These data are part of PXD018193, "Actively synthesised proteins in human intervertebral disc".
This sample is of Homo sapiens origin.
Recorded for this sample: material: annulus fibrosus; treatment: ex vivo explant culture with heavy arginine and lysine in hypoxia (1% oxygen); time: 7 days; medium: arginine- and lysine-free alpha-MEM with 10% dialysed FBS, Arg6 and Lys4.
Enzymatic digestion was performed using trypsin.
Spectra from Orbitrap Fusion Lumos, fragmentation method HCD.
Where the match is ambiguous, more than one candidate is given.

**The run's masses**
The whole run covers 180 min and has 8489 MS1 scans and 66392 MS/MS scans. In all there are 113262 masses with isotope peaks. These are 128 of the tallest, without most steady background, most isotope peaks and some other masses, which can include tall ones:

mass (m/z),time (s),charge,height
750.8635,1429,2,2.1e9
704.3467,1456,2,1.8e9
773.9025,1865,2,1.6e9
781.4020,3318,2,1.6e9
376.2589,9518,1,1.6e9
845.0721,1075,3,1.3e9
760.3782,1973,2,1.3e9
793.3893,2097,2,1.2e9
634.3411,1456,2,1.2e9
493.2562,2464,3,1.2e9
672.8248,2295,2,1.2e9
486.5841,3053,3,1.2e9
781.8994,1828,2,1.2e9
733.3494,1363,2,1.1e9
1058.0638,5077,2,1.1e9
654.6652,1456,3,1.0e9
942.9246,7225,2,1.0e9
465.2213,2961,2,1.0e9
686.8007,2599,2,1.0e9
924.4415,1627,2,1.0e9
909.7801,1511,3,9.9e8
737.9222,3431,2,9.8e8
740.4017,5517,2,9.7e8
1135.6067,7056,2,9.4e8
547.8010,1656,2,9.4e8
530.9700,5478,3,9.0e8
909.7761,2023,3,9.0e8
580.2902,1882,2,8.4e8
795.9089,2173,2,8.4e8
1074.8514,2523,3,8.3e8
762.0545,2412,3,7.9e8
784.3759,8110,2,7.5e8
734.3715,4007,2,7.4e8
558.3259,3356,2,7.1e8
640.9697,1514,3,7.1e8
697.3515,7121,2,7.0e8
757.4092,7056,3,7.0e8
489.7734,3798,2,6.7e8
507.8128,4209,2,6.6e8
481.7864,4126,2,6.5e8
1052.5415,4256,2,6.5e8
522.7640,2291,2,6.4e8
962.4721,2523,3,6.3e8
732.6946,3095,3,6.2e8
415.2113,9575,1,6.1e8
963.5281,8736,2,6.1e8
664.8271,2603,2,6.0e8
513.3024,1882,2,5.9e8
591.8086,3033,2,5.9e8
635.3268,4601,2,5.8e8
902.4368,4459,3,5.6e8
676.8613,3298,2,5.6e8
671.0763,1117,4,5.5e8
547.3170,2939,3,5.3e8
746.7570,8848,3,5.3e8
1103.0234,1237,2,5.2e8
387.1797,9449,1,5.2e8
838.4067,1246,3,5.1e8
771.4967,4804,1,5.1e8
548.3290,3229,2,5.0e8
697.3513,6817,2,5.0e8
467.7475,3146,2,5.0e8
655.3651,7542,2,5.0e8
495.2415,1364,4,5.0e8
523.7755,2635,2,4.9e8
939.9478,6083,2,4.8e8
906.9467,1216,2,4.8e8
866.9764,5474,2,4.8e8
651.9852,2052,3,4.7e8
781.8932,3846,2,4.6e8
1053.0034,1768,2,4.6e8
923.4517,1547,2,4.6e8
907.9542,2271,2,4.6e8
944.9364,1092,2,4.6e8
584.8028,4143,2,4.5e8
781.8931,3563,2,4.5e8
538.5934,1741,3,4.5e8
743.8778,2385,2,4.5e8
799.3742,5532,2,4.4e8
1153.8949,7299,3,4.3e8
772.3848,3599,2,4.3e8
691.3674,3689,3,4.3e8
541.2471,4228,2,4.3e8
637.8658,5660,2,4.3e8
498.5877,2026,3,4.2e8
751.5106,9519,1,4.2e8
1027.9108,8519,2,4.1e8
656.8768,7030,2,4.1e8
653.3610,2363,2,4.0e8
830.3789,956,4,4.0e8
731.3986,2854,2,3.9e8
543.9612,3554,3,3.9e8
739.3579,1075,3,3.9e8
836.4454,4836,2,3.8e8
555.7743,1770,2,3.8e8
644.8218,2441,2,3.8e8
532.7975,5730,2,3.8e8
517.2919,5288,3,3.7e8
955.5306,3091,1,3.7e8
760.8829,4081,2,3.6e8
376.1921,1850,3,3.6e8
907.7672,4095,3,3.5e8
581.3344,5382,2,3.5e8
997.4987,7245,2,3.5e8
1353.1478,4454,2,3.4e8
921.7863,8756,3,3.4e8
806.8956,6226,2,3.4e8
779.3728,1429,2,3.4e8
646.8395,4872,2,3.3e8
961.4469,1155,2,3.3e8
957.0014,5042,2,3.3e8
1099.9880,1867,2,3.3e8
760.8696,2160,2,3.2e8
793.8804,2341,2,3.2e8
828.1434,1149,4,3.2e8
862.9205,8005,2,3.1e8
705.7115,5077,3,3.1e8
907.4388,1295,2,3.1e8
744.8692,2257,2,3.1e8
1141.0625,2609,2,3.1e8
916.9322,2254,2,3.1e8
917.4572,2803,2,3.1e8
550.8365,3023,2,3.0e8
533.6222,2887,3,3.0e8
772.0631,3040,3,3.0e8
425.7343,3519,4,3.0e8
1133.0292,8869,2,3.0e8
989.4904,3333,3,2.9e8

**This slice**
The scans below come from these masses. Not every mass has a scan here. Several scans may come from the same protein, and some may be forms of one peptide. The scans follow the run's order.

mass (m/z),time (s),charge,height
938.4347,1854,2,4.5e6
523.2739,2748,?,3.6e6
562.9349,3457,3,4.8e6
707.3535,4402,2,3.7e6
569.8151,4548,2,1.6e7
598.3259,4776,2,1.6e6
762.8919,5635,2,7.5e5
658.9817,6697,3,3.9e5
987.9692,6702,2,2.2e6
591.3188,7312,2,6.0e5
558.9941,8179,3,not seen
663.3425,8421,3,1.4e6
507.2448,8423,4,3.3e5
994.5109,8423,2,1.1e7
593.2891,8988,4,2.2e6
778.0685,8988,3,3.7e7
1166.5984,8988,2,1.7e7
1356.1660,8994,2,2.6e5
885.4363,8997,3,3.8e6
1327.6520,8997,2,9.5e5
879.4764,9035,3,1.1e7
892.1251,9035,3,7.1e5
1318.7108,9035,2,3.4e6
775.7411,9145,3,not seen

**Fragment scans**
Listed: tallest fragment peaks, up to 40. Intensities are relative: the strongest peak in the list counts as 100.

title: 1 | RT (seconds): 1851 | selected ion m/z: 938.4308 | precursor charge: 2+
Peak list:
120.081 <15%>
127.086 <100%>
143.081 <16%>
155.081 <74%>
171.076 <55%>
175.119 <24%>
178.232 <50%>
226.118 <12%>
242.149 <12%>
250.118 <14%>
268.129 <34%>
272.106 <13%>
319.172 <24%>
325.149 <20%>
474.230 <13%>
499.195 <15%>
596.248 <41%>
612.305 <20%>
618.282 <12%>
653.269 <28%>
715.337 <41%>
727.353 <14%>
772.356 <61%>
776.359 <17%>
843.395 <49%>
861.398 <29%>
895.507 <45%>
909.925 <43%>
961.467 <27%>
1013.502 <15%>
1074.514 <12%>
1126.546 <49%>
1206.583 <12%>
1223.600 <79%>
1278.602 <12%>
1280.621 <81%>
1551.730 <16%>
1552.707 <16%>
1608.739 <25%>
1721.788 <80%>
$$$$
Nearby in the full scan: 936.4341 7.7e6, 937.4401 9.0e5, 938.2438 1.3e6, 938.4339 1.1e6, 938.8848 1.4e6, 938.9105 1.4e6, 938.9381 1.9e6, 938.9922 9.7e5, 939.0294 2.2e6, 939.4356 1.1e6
Identified fragments: a2 at 127.086 | b2 at 155.081 | y1 at 175.119 | y8 at 776.359
Proposed sequence: GPRGETGDDGRDGVGSEGR as its M+2 isotope, 45%; else something unlisted, 55%
Protein: Collagen alpha-3(VI) chain (COL6A3, P12111), if the peptide is right

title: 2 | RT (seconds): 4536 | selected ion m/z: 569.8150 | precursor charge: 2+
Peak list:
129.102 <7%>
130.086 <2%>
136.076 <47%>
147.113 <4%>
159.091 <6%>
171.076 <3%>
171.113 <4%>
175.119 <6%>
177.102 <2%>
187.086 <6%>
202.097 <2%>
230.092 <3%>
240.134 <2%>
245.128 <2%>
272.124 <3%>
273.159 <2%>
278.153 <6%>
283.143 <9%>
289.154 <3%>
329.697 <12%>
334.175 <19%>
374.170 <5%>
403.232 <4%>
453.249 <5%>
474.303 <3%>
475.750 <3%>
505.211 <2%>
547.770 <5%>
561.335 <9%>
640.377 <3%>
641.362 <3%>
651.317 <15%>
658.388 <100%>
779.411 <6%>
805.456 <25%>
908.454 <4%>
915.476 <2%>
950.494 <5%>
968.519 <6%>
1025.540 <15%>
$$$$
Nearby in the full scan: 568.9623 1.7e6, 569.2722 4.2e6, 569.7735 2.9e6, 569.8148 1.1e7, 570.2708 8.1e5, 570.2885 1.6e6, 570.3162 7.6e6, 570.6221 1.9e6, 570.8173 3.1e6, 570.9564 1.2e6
Identified fragments: imm Y at 136.076 | b2 at 171.113 | y1 at 175.119 | int(FP) at 245.128 | int(PSS) at 272.124 | y6^2+ at 329.697 | b3 at 334.175 | y7^2+ at 403.232 | y4 at 474.303 | y5 at 561.335 | y6-18 at 640.377 | y6-17 at 641.362 | y6 at 658.388 | y7 at 805.456 | y8 at 968.519 | y9 at 1025.540
Proposed sequence: LGYFPSSIVR, 99%
Protein: Melanoma-derived growth regulatory protein (MIA, Q16674)

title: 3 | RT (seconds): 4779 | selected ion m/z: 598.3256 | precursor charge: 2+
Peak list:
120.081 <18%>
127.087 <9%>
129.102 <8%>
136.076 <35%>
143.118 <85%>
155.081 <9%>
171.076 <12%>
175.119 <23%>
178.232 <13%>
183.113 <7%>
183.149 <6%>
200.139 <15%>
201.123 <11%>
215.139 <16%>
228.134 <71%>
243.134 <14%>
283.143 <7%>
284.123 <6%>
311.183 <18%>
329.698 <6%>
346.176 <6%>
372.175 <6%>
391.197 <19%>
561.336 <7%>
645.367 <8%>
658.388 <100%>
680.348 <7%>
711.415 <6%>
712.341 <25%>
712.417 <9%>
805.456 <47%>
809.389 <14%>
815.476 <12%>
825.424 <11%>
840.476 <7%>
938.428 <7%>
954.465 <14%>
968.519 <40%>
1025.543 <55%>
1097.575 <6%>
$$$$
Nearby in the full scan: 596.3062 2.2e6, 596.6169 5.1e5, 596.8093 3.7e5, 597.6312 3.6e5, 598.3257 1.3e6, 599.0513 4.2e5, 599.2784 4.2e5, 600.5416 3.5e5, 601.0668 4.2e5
Against scan 2, this peptide measures about 57.02 Da heavier. Shared peaks include that scan's y1, y5, y6, y6^2+, y7, y8 and y9. Shifted by that mass: that scan's b2 to 228.134, b3 to 391.197.
Identified fragments: imm F at 120.081 | imm Y at 136.076 | a1 at 143.118 | y1 at 175.119 | int(SI-18) at 183.113 | a2 at 200.139 | int(SI) at 201.123 | b2 at 228.134 | y6^2+ at 329.698 | b3 at 391.197 | y5 at 561.336 | y6 at 658.388 | y7 at 805.456 | b7 at 809.389 | y8 at 968.519 | y9 at 1025.543
Proposed sequence: (cam)-LGYFPSSIVR, 85%; else something unlisted, 15%
Protein: Melanoma-derived growth regulatory protein (MIA, Q16674)

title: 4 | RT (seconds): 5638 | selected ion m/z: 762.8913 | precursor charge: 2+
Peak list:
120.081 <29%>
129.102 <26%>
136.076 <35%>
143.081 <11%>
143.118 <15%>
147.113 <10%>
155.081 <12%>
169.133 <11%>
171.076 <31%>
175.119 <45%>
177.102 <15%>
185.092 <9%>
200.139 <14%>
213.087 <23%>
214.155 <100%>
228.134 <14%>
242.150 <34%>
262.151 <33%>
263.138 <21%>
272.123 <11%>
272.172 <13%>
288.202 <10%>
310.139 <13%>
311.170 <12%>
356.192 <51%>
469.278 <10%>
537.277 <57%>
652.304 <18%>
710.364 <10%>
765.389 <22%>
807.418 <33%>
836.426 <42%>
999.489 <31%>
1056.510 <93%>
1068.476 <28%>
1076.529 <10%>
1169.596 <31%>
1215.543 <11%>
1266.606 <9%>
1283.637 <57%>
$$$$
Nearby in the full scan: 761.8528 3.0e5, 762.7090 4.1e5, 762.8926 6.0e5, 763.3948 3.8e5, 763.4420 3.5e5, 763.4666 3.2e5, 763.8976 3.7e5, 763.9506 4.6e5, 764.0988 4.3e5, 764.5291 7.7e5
Identified fragments: imm Y at 136.076 | y1 at 175.119 | int(LN-28) at 200.139 | a2 at 214.155 | int(LN) at 228.134 | b2 at 242.150 | b3 at 356.192 | b4 at 469.278 | y4 at 537.277 | y5 at 652.304 | y6 at 765.389 | y7 at 836.426 | y8 at 999.489 | y9 at 1056.510 | y10 at 1169.596 | y11-17 at 1266.606 | y11 at 1283.637
Proposed sequence: (cam)-ALNLGYALDYAQR, 65%; else something unlisted, 35%
Protein: Collagen alpha-3(VI) chain (COL6A3, P12111), if the peptide is right

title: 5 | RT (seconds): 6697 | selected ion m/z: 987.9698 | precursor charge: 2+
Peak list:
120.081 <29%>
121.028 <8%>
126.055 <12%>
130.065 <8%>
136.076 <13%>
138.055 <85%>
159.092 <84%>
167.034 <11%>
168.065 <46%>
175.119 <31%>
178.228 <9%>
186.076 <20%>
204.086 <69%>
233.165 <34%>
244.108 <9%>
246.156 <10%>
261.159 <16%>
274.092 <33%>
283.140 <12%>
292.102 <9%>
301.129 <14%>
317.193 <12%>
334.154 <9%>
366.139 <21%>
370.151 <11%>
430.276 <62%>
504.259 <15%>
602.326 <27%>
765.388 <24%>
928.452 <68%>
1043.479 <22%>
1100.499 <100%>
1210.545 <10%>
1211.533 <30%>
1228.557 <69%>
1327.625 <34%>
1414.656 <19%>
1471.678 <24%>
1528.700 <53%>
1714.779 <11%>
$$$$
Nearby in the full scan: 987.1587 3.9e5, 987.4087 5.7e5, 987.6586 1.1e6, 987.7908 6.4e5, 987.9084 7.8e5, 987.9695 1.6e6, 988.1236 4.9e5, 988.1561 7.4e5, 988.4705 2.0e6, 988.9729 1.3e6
Identified fragments: imm F at 120.081 | imm Y at 136.076 | imm W at 159.092 | y1 at 175.119 | a2 at 233.165 | int(WG) at 244.108 | y2 at 246.156 | b2 at 261.159 | int(WGG) at 301.129 | y3 at 317.193 | int(FW) at 334.154 | y4 at 430.276 | b4 at 504.259 | y6 at 602.326 | y7 at 765.388 | y8 at 928.452 | y9 at 1043.479 | y10 at 1100.499 | b11 at 1210.545 | y11-17 at 1211.533 | y11 at 1228.557 | y12 at 1327.625 | y13 at 1414.656 | y14 at 1471.678 | y15 at 1528.700 | y16 at 1714.779
Proposed sequence: LFWGGSVQGDYYGDLAAR, 99%
Protein: Melanoma-derived growth regulatory protein (MIA, Q16674)

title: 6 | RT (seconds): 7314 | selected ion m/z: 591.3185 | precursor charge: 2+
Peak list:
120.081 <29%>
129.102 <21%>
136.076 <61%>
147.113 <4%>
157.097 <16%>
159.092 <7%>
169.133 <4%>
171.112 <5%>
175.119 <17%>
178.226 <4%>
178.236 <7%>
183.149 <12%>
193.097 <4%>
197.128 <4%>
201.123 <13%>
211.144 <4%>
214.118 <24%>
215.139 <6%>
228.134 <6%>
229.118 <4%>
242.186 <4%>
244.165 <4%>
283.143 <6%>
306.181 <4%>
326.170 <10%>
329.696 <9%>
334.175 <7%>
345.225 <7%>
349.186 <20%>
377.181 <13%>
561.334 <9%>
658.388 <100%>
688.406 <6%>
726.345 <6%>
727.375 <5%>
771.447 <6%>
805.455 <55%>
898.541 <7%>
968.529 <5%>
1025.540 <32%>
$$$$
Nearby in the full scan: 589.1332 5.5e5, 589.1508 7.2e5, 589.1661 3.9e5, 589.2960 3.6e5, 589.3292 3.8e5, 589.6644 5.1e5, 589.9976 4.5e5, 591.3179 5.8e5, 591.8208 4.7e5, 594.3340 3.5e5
Compared with scan 3, this peptide measures about 14.01 Da lighter. The peaks in common include that scan's y1, y5, y6, y6^2+, y7 and y9. Moved by the same mass: scan 3's b2 to 214.118, b3 to 377.181.
Identified fragments: imm F at 120.081 | a1 at 129.102 | imm Y at 136.076 | b1 at 157.097 | y1 at 175.119 | int(SI) at 201.123 | b2 at 214.118 | y6^2+ at 329.696 | a3 at 349.186 | b3 at 377.181 | y5 at 561.334 | y6 at 658.388 | y7 at 805.455 | y9 at 1025.540
Proposed sequence: (carb)-LGYFPSSIVR, 90%
Protein: Melanoma-derived growth regulatory protein (MIA, Q16674)

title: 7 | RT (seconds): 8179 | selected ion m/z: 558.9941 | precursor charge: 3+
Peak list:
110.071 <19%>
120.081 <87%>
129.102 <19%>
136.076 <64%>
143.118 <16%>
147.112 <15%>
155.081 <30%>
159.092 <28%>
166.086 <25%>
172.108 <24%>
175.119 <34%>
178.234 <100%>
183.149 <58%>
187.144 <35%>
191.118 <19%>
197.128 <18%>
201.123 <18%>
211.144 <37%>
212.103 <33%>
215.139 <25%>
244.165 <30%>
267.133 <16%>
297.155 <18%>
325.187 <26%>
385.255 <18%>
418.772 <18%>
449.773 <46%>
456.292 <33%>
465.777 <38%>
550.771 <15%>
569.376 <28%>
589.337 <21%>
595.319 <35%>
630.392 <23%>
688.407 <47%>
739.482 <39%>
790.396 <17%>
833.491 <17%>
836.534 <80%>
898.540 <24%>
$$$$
Identified fragments: a2 at 172.108 | y1 at 175.119 | b3 at 297.155 | y3 at 385.255 | y8^2+ at 418.772 | y4 at 456.292 | y5 at 569.376 | b6 at 595.319 | y7 at 739.482 | y8 at 836.534
Proposed sequence: (cam)-AAPLQGMLPGLLAPLR, 75%; else something unlisted, 25%
Protein: Collagen alpha-3(VI) chain (COL6A3, P12111), if the peptide is right

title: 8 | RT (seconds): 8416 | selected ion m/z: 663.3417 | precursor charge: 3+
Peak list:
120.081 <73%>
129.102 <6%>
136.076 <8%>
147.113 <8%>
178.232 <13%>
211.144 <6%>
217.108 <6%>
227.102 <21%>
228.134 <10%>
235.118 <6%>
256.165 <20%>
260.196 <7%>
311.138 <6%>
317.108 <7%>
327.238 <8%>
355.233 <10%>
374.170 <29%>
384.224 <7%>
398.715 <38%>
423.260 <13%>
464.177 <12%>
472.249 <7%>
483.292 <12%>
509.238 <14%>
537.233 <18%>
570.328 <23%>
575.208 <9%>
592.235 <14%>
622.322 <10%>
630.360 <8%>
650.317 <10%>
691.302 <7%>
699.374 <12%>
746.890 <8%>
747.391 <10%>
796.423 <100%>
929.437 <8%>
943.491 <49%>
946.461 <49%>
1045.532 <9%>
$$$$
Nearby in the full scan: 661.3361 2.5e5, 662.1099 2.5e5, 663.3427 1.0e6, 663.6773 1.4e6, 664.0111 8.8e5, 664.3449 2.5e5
Identified fragments: imm F at 120.081 | a2 at 129.102 | imm Y at 136.076 | y1 at 147.113 | int(PE) at 227.102 | int(VQ) at 228.134 | b3 at 256.165 | y2 at 260.196 | int(FY) at 311.138 | int(SND) at 317.108 | a4 at 327.238 | b4 at 355.233 | int(FPE) at 374.170 | int(GVVQ) at 384.224 | y6^2+ at 398.715 | y3 at 423.260 | int(FSND) at 464.177 | y7^2+ at 472.249 | b5 at 483.292 | int(PEFY) at 537.233 | y4 at 570.328 | b6 at 630.360 | int(PEFYL) at 650.317 | y5 at 699.374 | y6 at 796.423 | b9-17 at 929.437 | y7 at 943.491 | b9 at 946.461 | b10 at 1045.532
Proposed sequence: VGVVQFSNDVFPEFYLK, 99%
Protein: Collagen alpha-3(VI) chain (COL6A3, P12111)

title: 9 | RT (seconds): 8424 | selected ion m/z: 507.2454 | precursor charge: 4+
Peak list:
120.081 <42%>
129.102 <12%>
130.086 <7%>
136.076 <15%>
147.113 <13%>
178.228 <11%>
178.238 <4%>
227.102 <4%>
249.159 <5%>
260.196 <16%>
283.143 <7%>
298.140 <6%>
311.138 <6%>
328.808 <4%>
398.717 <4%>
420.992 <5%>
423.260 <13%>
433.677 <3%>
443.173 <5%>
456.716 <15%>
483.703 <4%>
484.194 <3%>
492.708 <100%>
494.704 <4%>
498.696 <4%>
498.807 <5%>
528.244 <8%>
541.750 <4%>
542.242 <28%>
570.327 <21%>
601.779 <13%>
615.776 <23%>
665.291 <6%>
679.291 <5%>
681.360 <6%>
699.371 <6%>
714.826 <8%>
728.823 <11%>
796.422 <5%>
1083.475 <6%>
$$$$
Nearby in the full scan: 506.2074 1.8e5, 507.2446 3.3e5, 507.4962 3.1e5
Identified fragments: imm F at 120.081 | a2 at 129.102 | y1-17 at 130.086 | imm Y at 136.076 | y1 at 147.113 | y2 at 260.196 | y6^2+ at 398.717 | y3 at 423.260 | y4 at 570.327 | y5-18 at 681.360 | y5 at 699.371 | y6 at 796.422 | b10 at 1083.475
Proposed sequence: VGVVQFSNDVFPEFYLK plus a calcium ion in place of two protons (+37.947 Da), site not determined, 40%; else something unlisted, 60%
Protein: Collagen alpha-3(VI) chain (COL6A3, P12111), if the peptide is right

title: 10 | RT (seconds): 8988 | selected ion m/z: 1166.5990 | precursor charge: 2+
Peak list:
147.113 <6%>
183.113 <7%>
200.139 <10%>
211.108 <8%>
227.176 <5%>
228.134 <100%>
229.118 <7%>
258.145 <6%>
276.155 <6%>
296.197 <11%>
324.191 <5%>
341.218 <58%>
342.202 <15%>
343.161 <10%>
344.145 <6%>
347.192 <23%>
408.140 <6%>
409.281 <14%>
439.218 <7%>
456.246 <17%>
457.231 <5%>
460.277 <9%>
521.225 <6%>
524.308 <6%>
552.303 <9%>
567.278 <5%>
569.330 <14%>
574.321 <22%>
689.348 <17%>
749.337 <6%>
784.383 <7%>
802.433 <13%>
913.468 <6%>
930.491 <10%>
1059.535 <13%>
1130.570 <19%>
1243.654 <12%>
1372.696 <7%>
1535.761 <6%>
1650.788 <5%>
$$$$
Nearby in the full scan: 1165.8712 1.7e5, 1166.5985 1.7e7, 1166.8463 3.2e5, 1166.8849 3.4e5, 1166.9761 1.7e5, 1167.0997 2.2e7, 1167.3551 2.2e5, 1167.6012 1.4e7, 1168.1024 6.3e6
Identified fragments: y1 at 147.113 | a2 at 200.139 | b2-17 at 211.108 | int(LL) at 227.176 | b2 at 228.134 | int(LD) at 229.118 | y2-18 at 258.145 | y2 at 276.155 | b3-17 at 324.191 | b3 at 341.218 | int(LLD) at 342.202 | int(LDN) at 343.161 | int(DLD) at 344.145 | y3 at 347.192 | int(DYE) at 408.140 | int(NLLD) at 456.246 | int(LDLD) at 457.231 | y4 at 460.277 | int(LDYE) at 521.225 | b5-17 at 552.303 | b5 at 569.330 | y5 at 574.321 | y6 at 689.348 | y7 at 802.433 | y8-17 at 913.468 | y8 at 930.491 | y9 at 1059.535 | y10 at 1130.570 | y11 at 1243.654 | y12 at 1372.696 | y13 at 1535.761 | y14 at 1650.788
Proposed sequence: LNLLDLDYELAEQLDNIAEK, 99%
Protein: Collagen alpha-3(VI) chain (COL6A3, P12111)

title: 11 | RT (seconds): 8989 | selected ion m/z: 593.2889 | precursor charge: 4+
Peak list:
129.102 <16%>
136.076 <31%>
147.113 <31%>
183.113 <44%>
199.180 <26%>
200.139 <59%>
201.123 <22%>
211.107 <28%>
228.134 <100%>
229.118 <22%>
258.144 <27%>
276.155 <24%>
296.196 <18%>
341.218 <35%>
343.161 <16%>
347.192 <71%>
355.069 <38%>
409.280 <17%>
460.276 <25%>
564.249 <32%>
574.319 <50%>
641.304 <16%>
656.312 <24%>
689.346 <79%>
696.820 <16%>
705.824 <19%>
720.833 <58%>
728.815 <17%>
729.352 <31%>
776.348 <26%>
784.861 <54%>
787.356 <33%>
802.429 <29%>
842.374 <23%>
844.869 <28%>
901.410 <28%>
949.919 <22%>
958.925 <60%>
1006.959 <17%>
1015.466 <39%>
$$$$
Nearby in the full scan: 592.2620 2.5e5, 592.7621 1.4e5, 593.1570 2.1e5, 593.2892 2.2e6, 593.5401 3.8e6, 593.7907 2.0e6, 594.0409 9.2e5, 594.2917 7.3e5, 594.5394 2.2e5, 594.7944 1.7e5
Identified fragments: nothing assigned
Proposed sequence: no peptide assigned

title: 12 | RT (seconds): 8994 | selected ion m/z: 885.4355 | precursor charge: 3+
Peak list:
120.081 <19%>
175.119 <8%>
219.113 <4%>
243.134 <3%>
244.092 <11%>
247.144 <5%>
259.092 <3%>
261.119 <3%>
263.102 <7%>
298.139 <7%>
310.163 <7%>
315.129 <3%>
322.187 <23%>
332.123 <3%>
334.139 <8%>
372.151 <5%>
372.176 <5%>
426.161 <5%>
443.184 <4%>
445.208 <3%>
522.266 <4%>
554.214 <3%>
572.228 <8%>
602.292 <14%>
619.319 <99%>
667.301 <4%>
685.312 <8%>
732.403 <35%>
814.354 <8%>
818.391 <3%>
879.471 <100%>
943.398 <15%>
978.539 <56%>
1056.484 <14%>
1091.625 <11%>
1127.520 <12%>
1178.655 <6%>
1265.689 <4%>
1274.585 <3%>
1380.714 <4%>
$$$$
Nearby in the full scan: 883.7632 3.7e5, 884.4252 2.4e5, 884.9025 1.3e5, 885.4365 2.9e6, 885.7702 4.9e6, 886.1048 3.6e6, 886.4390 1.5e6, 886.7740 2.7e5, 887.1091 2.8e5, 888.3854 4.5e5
Identified fragments: imm F at 120.081 | y1 at 175.119 | int(AF) at 219.113 | int(EL) at 243.134 | b3 at 244.092 | int(VF) at 247.144 | int(EE) at 259.092 | int(FD) at 263.102 | int(PAE) at 298.139 | y5^2+ at 310.163 | int(ADQ) at 315.129 | y2 at 322.187 | int(AFD) at 334.139 | b4 at 372.151 | int(ELE) at 372.176 | b5-17 at 426.161 | b5 at 443.184 | int(PAEF) at 445.208 | y4 at 522.266 | b6-18 at 554.214 | b6 at 572.228 | y5-17 at 602.292 | y5 at 619.319 | b7-18 at 667.301 | b7 at 685.312 | y6 at 732.403 | b8 at 814.354 | y7 at 879.471 | b9 at 943.398 | y8 at 978.539 | b10 at 1056.484 | y9 at 1091.625 | b11 at 1127.520 | y10 at 1178.655 | y11 at 1265.689 | b12 at 1274.585 | y12 at 1380.714
Proposed sequence: GADQAELEEIAFDSSLVFIPAEFR, 99%
Protein: Collagen alpha-3(VI) chain (COL6A3, P12111)

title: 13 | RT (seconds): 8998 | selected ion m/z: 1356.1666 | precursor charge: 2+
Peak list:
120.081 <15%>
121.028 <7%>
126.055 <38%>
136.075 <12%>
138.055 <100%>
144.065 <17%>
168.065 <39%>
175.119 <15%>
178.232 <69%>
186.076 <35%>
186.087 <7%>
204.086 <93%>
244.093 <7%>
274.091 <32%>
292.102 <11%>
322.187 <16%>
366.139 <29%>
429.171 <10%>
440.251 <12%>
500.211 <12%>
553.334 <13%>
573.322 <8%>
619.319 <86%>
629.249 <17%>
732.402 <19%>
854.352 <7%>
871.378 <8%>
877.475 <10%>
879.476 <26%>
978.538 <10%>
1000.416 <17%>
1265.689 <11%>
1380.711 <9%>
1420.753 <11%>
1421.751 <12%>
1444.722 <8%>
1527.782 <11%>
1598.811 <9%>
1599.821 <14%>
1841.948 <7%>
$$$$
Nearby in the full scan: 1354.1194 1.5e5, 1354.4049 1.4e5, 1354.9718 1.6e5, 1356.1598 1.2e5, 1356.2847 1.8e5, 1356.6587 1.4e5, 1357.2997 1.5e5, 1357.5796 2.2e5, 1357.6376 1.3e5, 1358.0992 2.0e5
Compared with scan 12, the neutral mass is about 57.03 Da heavier. Recurring here: scan 12's y1, y2, y5, y6, y7, y8, y11 and y12. Moved by the same mass: scan 12's b5 to 500.211, b6 to 629.249, b8 to 871.378, b9 to 1000.416.
Identified fragments: imm F at 120.081 | y1 at 175.119 | b2 at 186.087 | y2 at 322.187 | b4 at 429.171 | b5 at 500.211 | y5 at 619.319 | b6 at 629.249 | y6 at 732.402 | b8-17 at 854.352 | b8 at 871.378 | y7 at 879.476 | y8 at 978.538 | b9 at 1000.416 | y11 at 1265.689 | y12 at 1380.711 | y13 at 1527.782 | y14 at 1598.811 | y14 isotope at 1599.821
Proposed sequence: (cam)-GADQAELEEIAFDSSLVFIPAEFR, 60%; else something unlisted, 40%
Protein: Collagen alpha-3(VI) chain (COL6A3, P12111), if the peptide is right

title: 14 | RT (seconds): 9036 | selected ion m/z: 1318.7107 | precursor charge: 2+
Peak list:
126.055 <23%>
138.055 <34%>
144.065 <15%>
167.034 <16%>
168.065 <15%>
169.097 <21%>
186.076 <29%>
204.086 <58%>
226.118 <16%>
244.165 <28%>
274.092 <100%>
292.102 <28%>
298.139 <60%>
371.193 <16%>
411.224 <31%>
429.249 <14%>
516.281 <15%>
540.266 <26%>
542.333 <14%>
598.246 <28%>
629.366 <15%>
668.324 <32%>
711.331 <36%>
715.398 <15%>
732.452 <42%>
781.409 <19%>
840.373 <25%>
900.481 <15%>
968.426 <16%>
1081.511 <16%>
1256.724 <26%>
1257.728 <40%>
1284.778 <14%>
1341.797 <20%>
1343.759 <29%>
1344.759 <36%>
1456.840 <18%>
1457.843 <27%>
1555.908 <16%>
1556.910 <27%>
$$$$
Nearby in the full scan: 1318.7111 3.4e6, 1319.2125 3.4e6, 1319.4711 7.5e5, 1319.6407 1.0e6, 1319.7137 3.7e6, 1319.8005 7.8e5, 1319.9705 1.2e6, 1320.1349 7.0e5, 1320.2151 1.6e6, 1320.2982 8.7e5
Identified fragments: y2 at 244.165 | int(PAE) at 298.139 | int(LEQ) at 371.193 | int(PAEL) at 411.224 | int(PAFI) at 429.249 | int(PAELE) at 540.266 | int(PAFIL) at 542.333 | b6 at 598.246 | int(PAELEQ) at 668.324 | b7 at 711.331 | y7 at 715.398 | b8 at 840.373 | b9 at 968.426 | b10 at 1081.511 | y12 at 1256.724 | y12 isotope at 1257.728 | y13 at 1343.759 | y13 isotope at 1344.759 | y14 at 1456.840 | y14 isotope at 1457.843 | y15 at 1555.908 | y15 isotope at 1556.910
Proposed sequence: NADPAELEQIVLSPAFILAAESLPK, 90%
Protein: Collagen alpha-3(VI) chain (COL6A3, P12111)

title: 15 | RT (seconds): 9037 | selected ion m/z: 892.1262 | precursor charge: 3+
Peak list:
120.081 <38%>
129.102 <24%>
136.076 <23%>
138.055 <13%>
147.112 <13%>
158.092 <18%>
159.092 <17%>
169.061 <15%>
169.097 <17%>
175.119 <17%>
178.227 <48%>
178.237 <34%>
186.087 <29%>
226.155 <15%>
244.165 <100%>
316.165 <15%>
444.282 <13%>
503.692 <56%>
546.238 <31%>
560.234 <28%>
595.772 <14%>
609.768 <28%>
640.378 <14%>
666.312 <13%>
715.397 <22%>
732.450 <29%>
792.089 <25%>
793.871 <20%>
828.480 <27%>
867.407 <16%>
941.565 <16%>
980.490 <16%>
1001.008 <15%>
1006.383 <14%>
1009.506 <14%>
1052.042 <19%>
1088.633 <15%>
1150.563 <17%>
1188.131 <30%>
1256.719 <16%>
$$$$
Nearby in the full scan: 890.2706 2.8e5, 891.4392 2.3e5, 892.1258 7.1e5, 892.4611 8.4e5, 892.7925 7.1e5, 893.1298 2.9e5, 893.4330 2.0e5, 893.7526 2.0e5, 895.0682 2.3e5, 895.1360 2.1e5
Identified fragments: imm F at 120.081 | y1-18 at 129.102 | y1 at 147.112 | a2 at 158.092 | b2-17 at 169.061 | b2 at 186.087 | y2-18 at 226.155 | y2 at 244.165 | int(PAF) at 316.165 | y4 at 444.282 | y7 at 715.397 | y22^3+ at 792.089 | y8 at 828.480 | y9 at 941.565 | b9 at 1006.383 | y10 at 1088.633 | y12 at 1256.719
Proposed sequence: NADPAELEQIVLSPAFILAAESLPK with a calcium ion in place of two protons (+37.947 Da) (unlocalised), 40%; else something unlisted, 60%
Protein: Collagen alpha-3(VI) chain (COL6A3, P12111), if the peptide is right

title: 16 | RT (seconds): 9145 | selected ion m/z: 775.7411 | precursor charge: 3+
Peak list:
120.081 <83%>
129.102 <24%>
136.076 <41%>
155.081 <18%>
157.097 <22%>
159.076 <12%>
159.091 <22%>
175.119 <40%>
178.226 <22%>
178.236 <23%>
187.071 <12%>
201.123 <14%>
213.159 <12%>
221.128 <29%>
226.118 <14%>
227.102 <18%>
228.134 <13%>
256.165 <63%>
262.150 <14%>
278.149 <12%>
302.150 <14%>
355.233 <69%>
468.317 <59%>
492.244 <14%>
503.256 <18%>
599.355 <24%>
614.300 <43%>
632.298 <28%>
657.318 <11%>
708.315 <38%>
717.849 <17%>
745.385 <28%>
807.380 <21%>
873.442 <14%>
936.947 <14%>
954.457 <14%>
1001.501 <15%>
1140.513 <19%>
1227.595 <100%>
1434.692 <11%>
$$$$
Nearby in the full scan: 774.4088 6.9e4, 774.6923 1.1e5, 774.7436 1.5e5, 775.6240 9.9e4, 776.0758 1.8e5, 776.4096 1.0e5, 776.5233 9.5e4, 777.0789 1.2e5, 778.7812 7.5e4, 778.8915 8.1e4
Identified fragments: a1 at 129.102 | b1 at 157.097 | int(TG) at 159.076 | y1 at 175.119 | int(GE) at 187.071 | int(VL) at 213.159 | int(PE) at 227.102 | b2 at 256.165 | b3 at 355.233 | b4 at 468.317 | y8-18^2+ at 492.244 | y4 at 503.256 | b5 at 599.355 | y10^2+ at 614.300 | y5 at 632.298 | y6 at 745.385 | y7 at 873.442 | y8 at 1001.501 | y10 at 1227.595
Proposed sequence: (carb)-IVVLMLTGEVPEQQLEEAQR, 90%
Protein: Collagen alpha-3(VI) chain (COL6A3, P12111)

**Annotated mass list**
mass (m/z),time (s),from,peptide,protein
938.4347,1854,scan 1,GPRGETGDDGRDGVGSEGR as its M+2 isotope (only a guess),"COL6A3, if the peptide is right"
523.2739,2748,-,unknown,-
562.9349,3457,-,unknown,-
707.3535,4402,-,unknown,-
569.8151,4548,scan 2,LGYFPSSIVR,MIA
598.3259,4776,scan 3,(cam)-LGYFPSSIVR,MIA
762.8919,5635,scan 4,(cam)-ALNLGYALDYAQR (uncertain),"COL6A3, if the peptide is right"
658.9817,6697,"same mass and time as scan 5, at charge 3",LFWGGSVQGDYYGDLAAR,MIA
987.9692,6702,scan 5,LFWGGSVQGDYYGDLAAR,MIA
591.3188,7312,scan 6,(carb)-LGYFPSSIVR,MIA
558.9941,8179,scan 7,(cam)-AAPLQGMLPGLLAPLR (uncertain),"COL6A3, if the peptide is right"
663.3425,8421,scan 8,VGVVQFSNDVFPEFYLK,COL6A3
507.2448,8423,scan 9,VGVVQFSNDVFPEFYLK with a calcium ion in place of two protons (+37.947 Da); the site is not settled (only a guess),"COL6A3, if the peptide is right"
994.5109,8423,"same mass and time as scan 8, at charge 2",VGVVQFSNDVFPEFYLK,COL6A3
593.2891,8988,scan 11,unknown,-
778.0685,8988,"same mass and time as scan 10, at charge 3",LNLLDLDYELAEQLDNIAEK,COL6A3
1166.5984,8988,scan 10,LNLLDLDYELAEQLDNIAEK,COL6A3
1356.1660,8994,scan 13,(cam)-GADQAELEEIAFDSSLVFIPAEFR (uncertain),"COL6A3, if the peptide is right"
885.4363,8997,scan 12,GADQAELEEIAFDSSLVFIPAEFR,COL6A3
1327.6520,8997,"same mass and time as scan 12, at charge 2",GADQAELEEIAFDSSLVFIPAEFR,COL6A3
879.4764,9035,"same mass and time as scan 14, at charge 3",NADPAELEQIVLSPAFILAAESLPK,COL6A3
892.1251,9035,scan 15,NADPAELEQIVLSPAFILAAESLPK with a calcium ion in place of two protons (+37.947 Da); the site is not settled (only a guess),"COL6A3, if the peptide is right"
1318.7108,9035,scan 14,NADPAELEQIVLSPAFILAAESLPK,COL6A3
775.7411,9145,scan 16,(carb)-IVVLMLTGEVPEQQLEEAQR,COL6A3

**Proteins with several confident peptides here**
- Scans 2, 3, 5 and 6: 2 peptides of Melanoma-derived growth regulatory protein (MIA, Q16674). These scans cover residues 82-109 of its 131 residues.
- Scans 8, 10, 12, 14 and 16: 5 peptides of Collagen alpha-3(VI) chain (COL6A3, P12111). These scans cover residues 586-609, 977-1001, 1475-1491, 2008-2027 and 2738-2757 of its 3177 residues. Scans 1, 4, 7, 9, 13 and 15 may belong here too.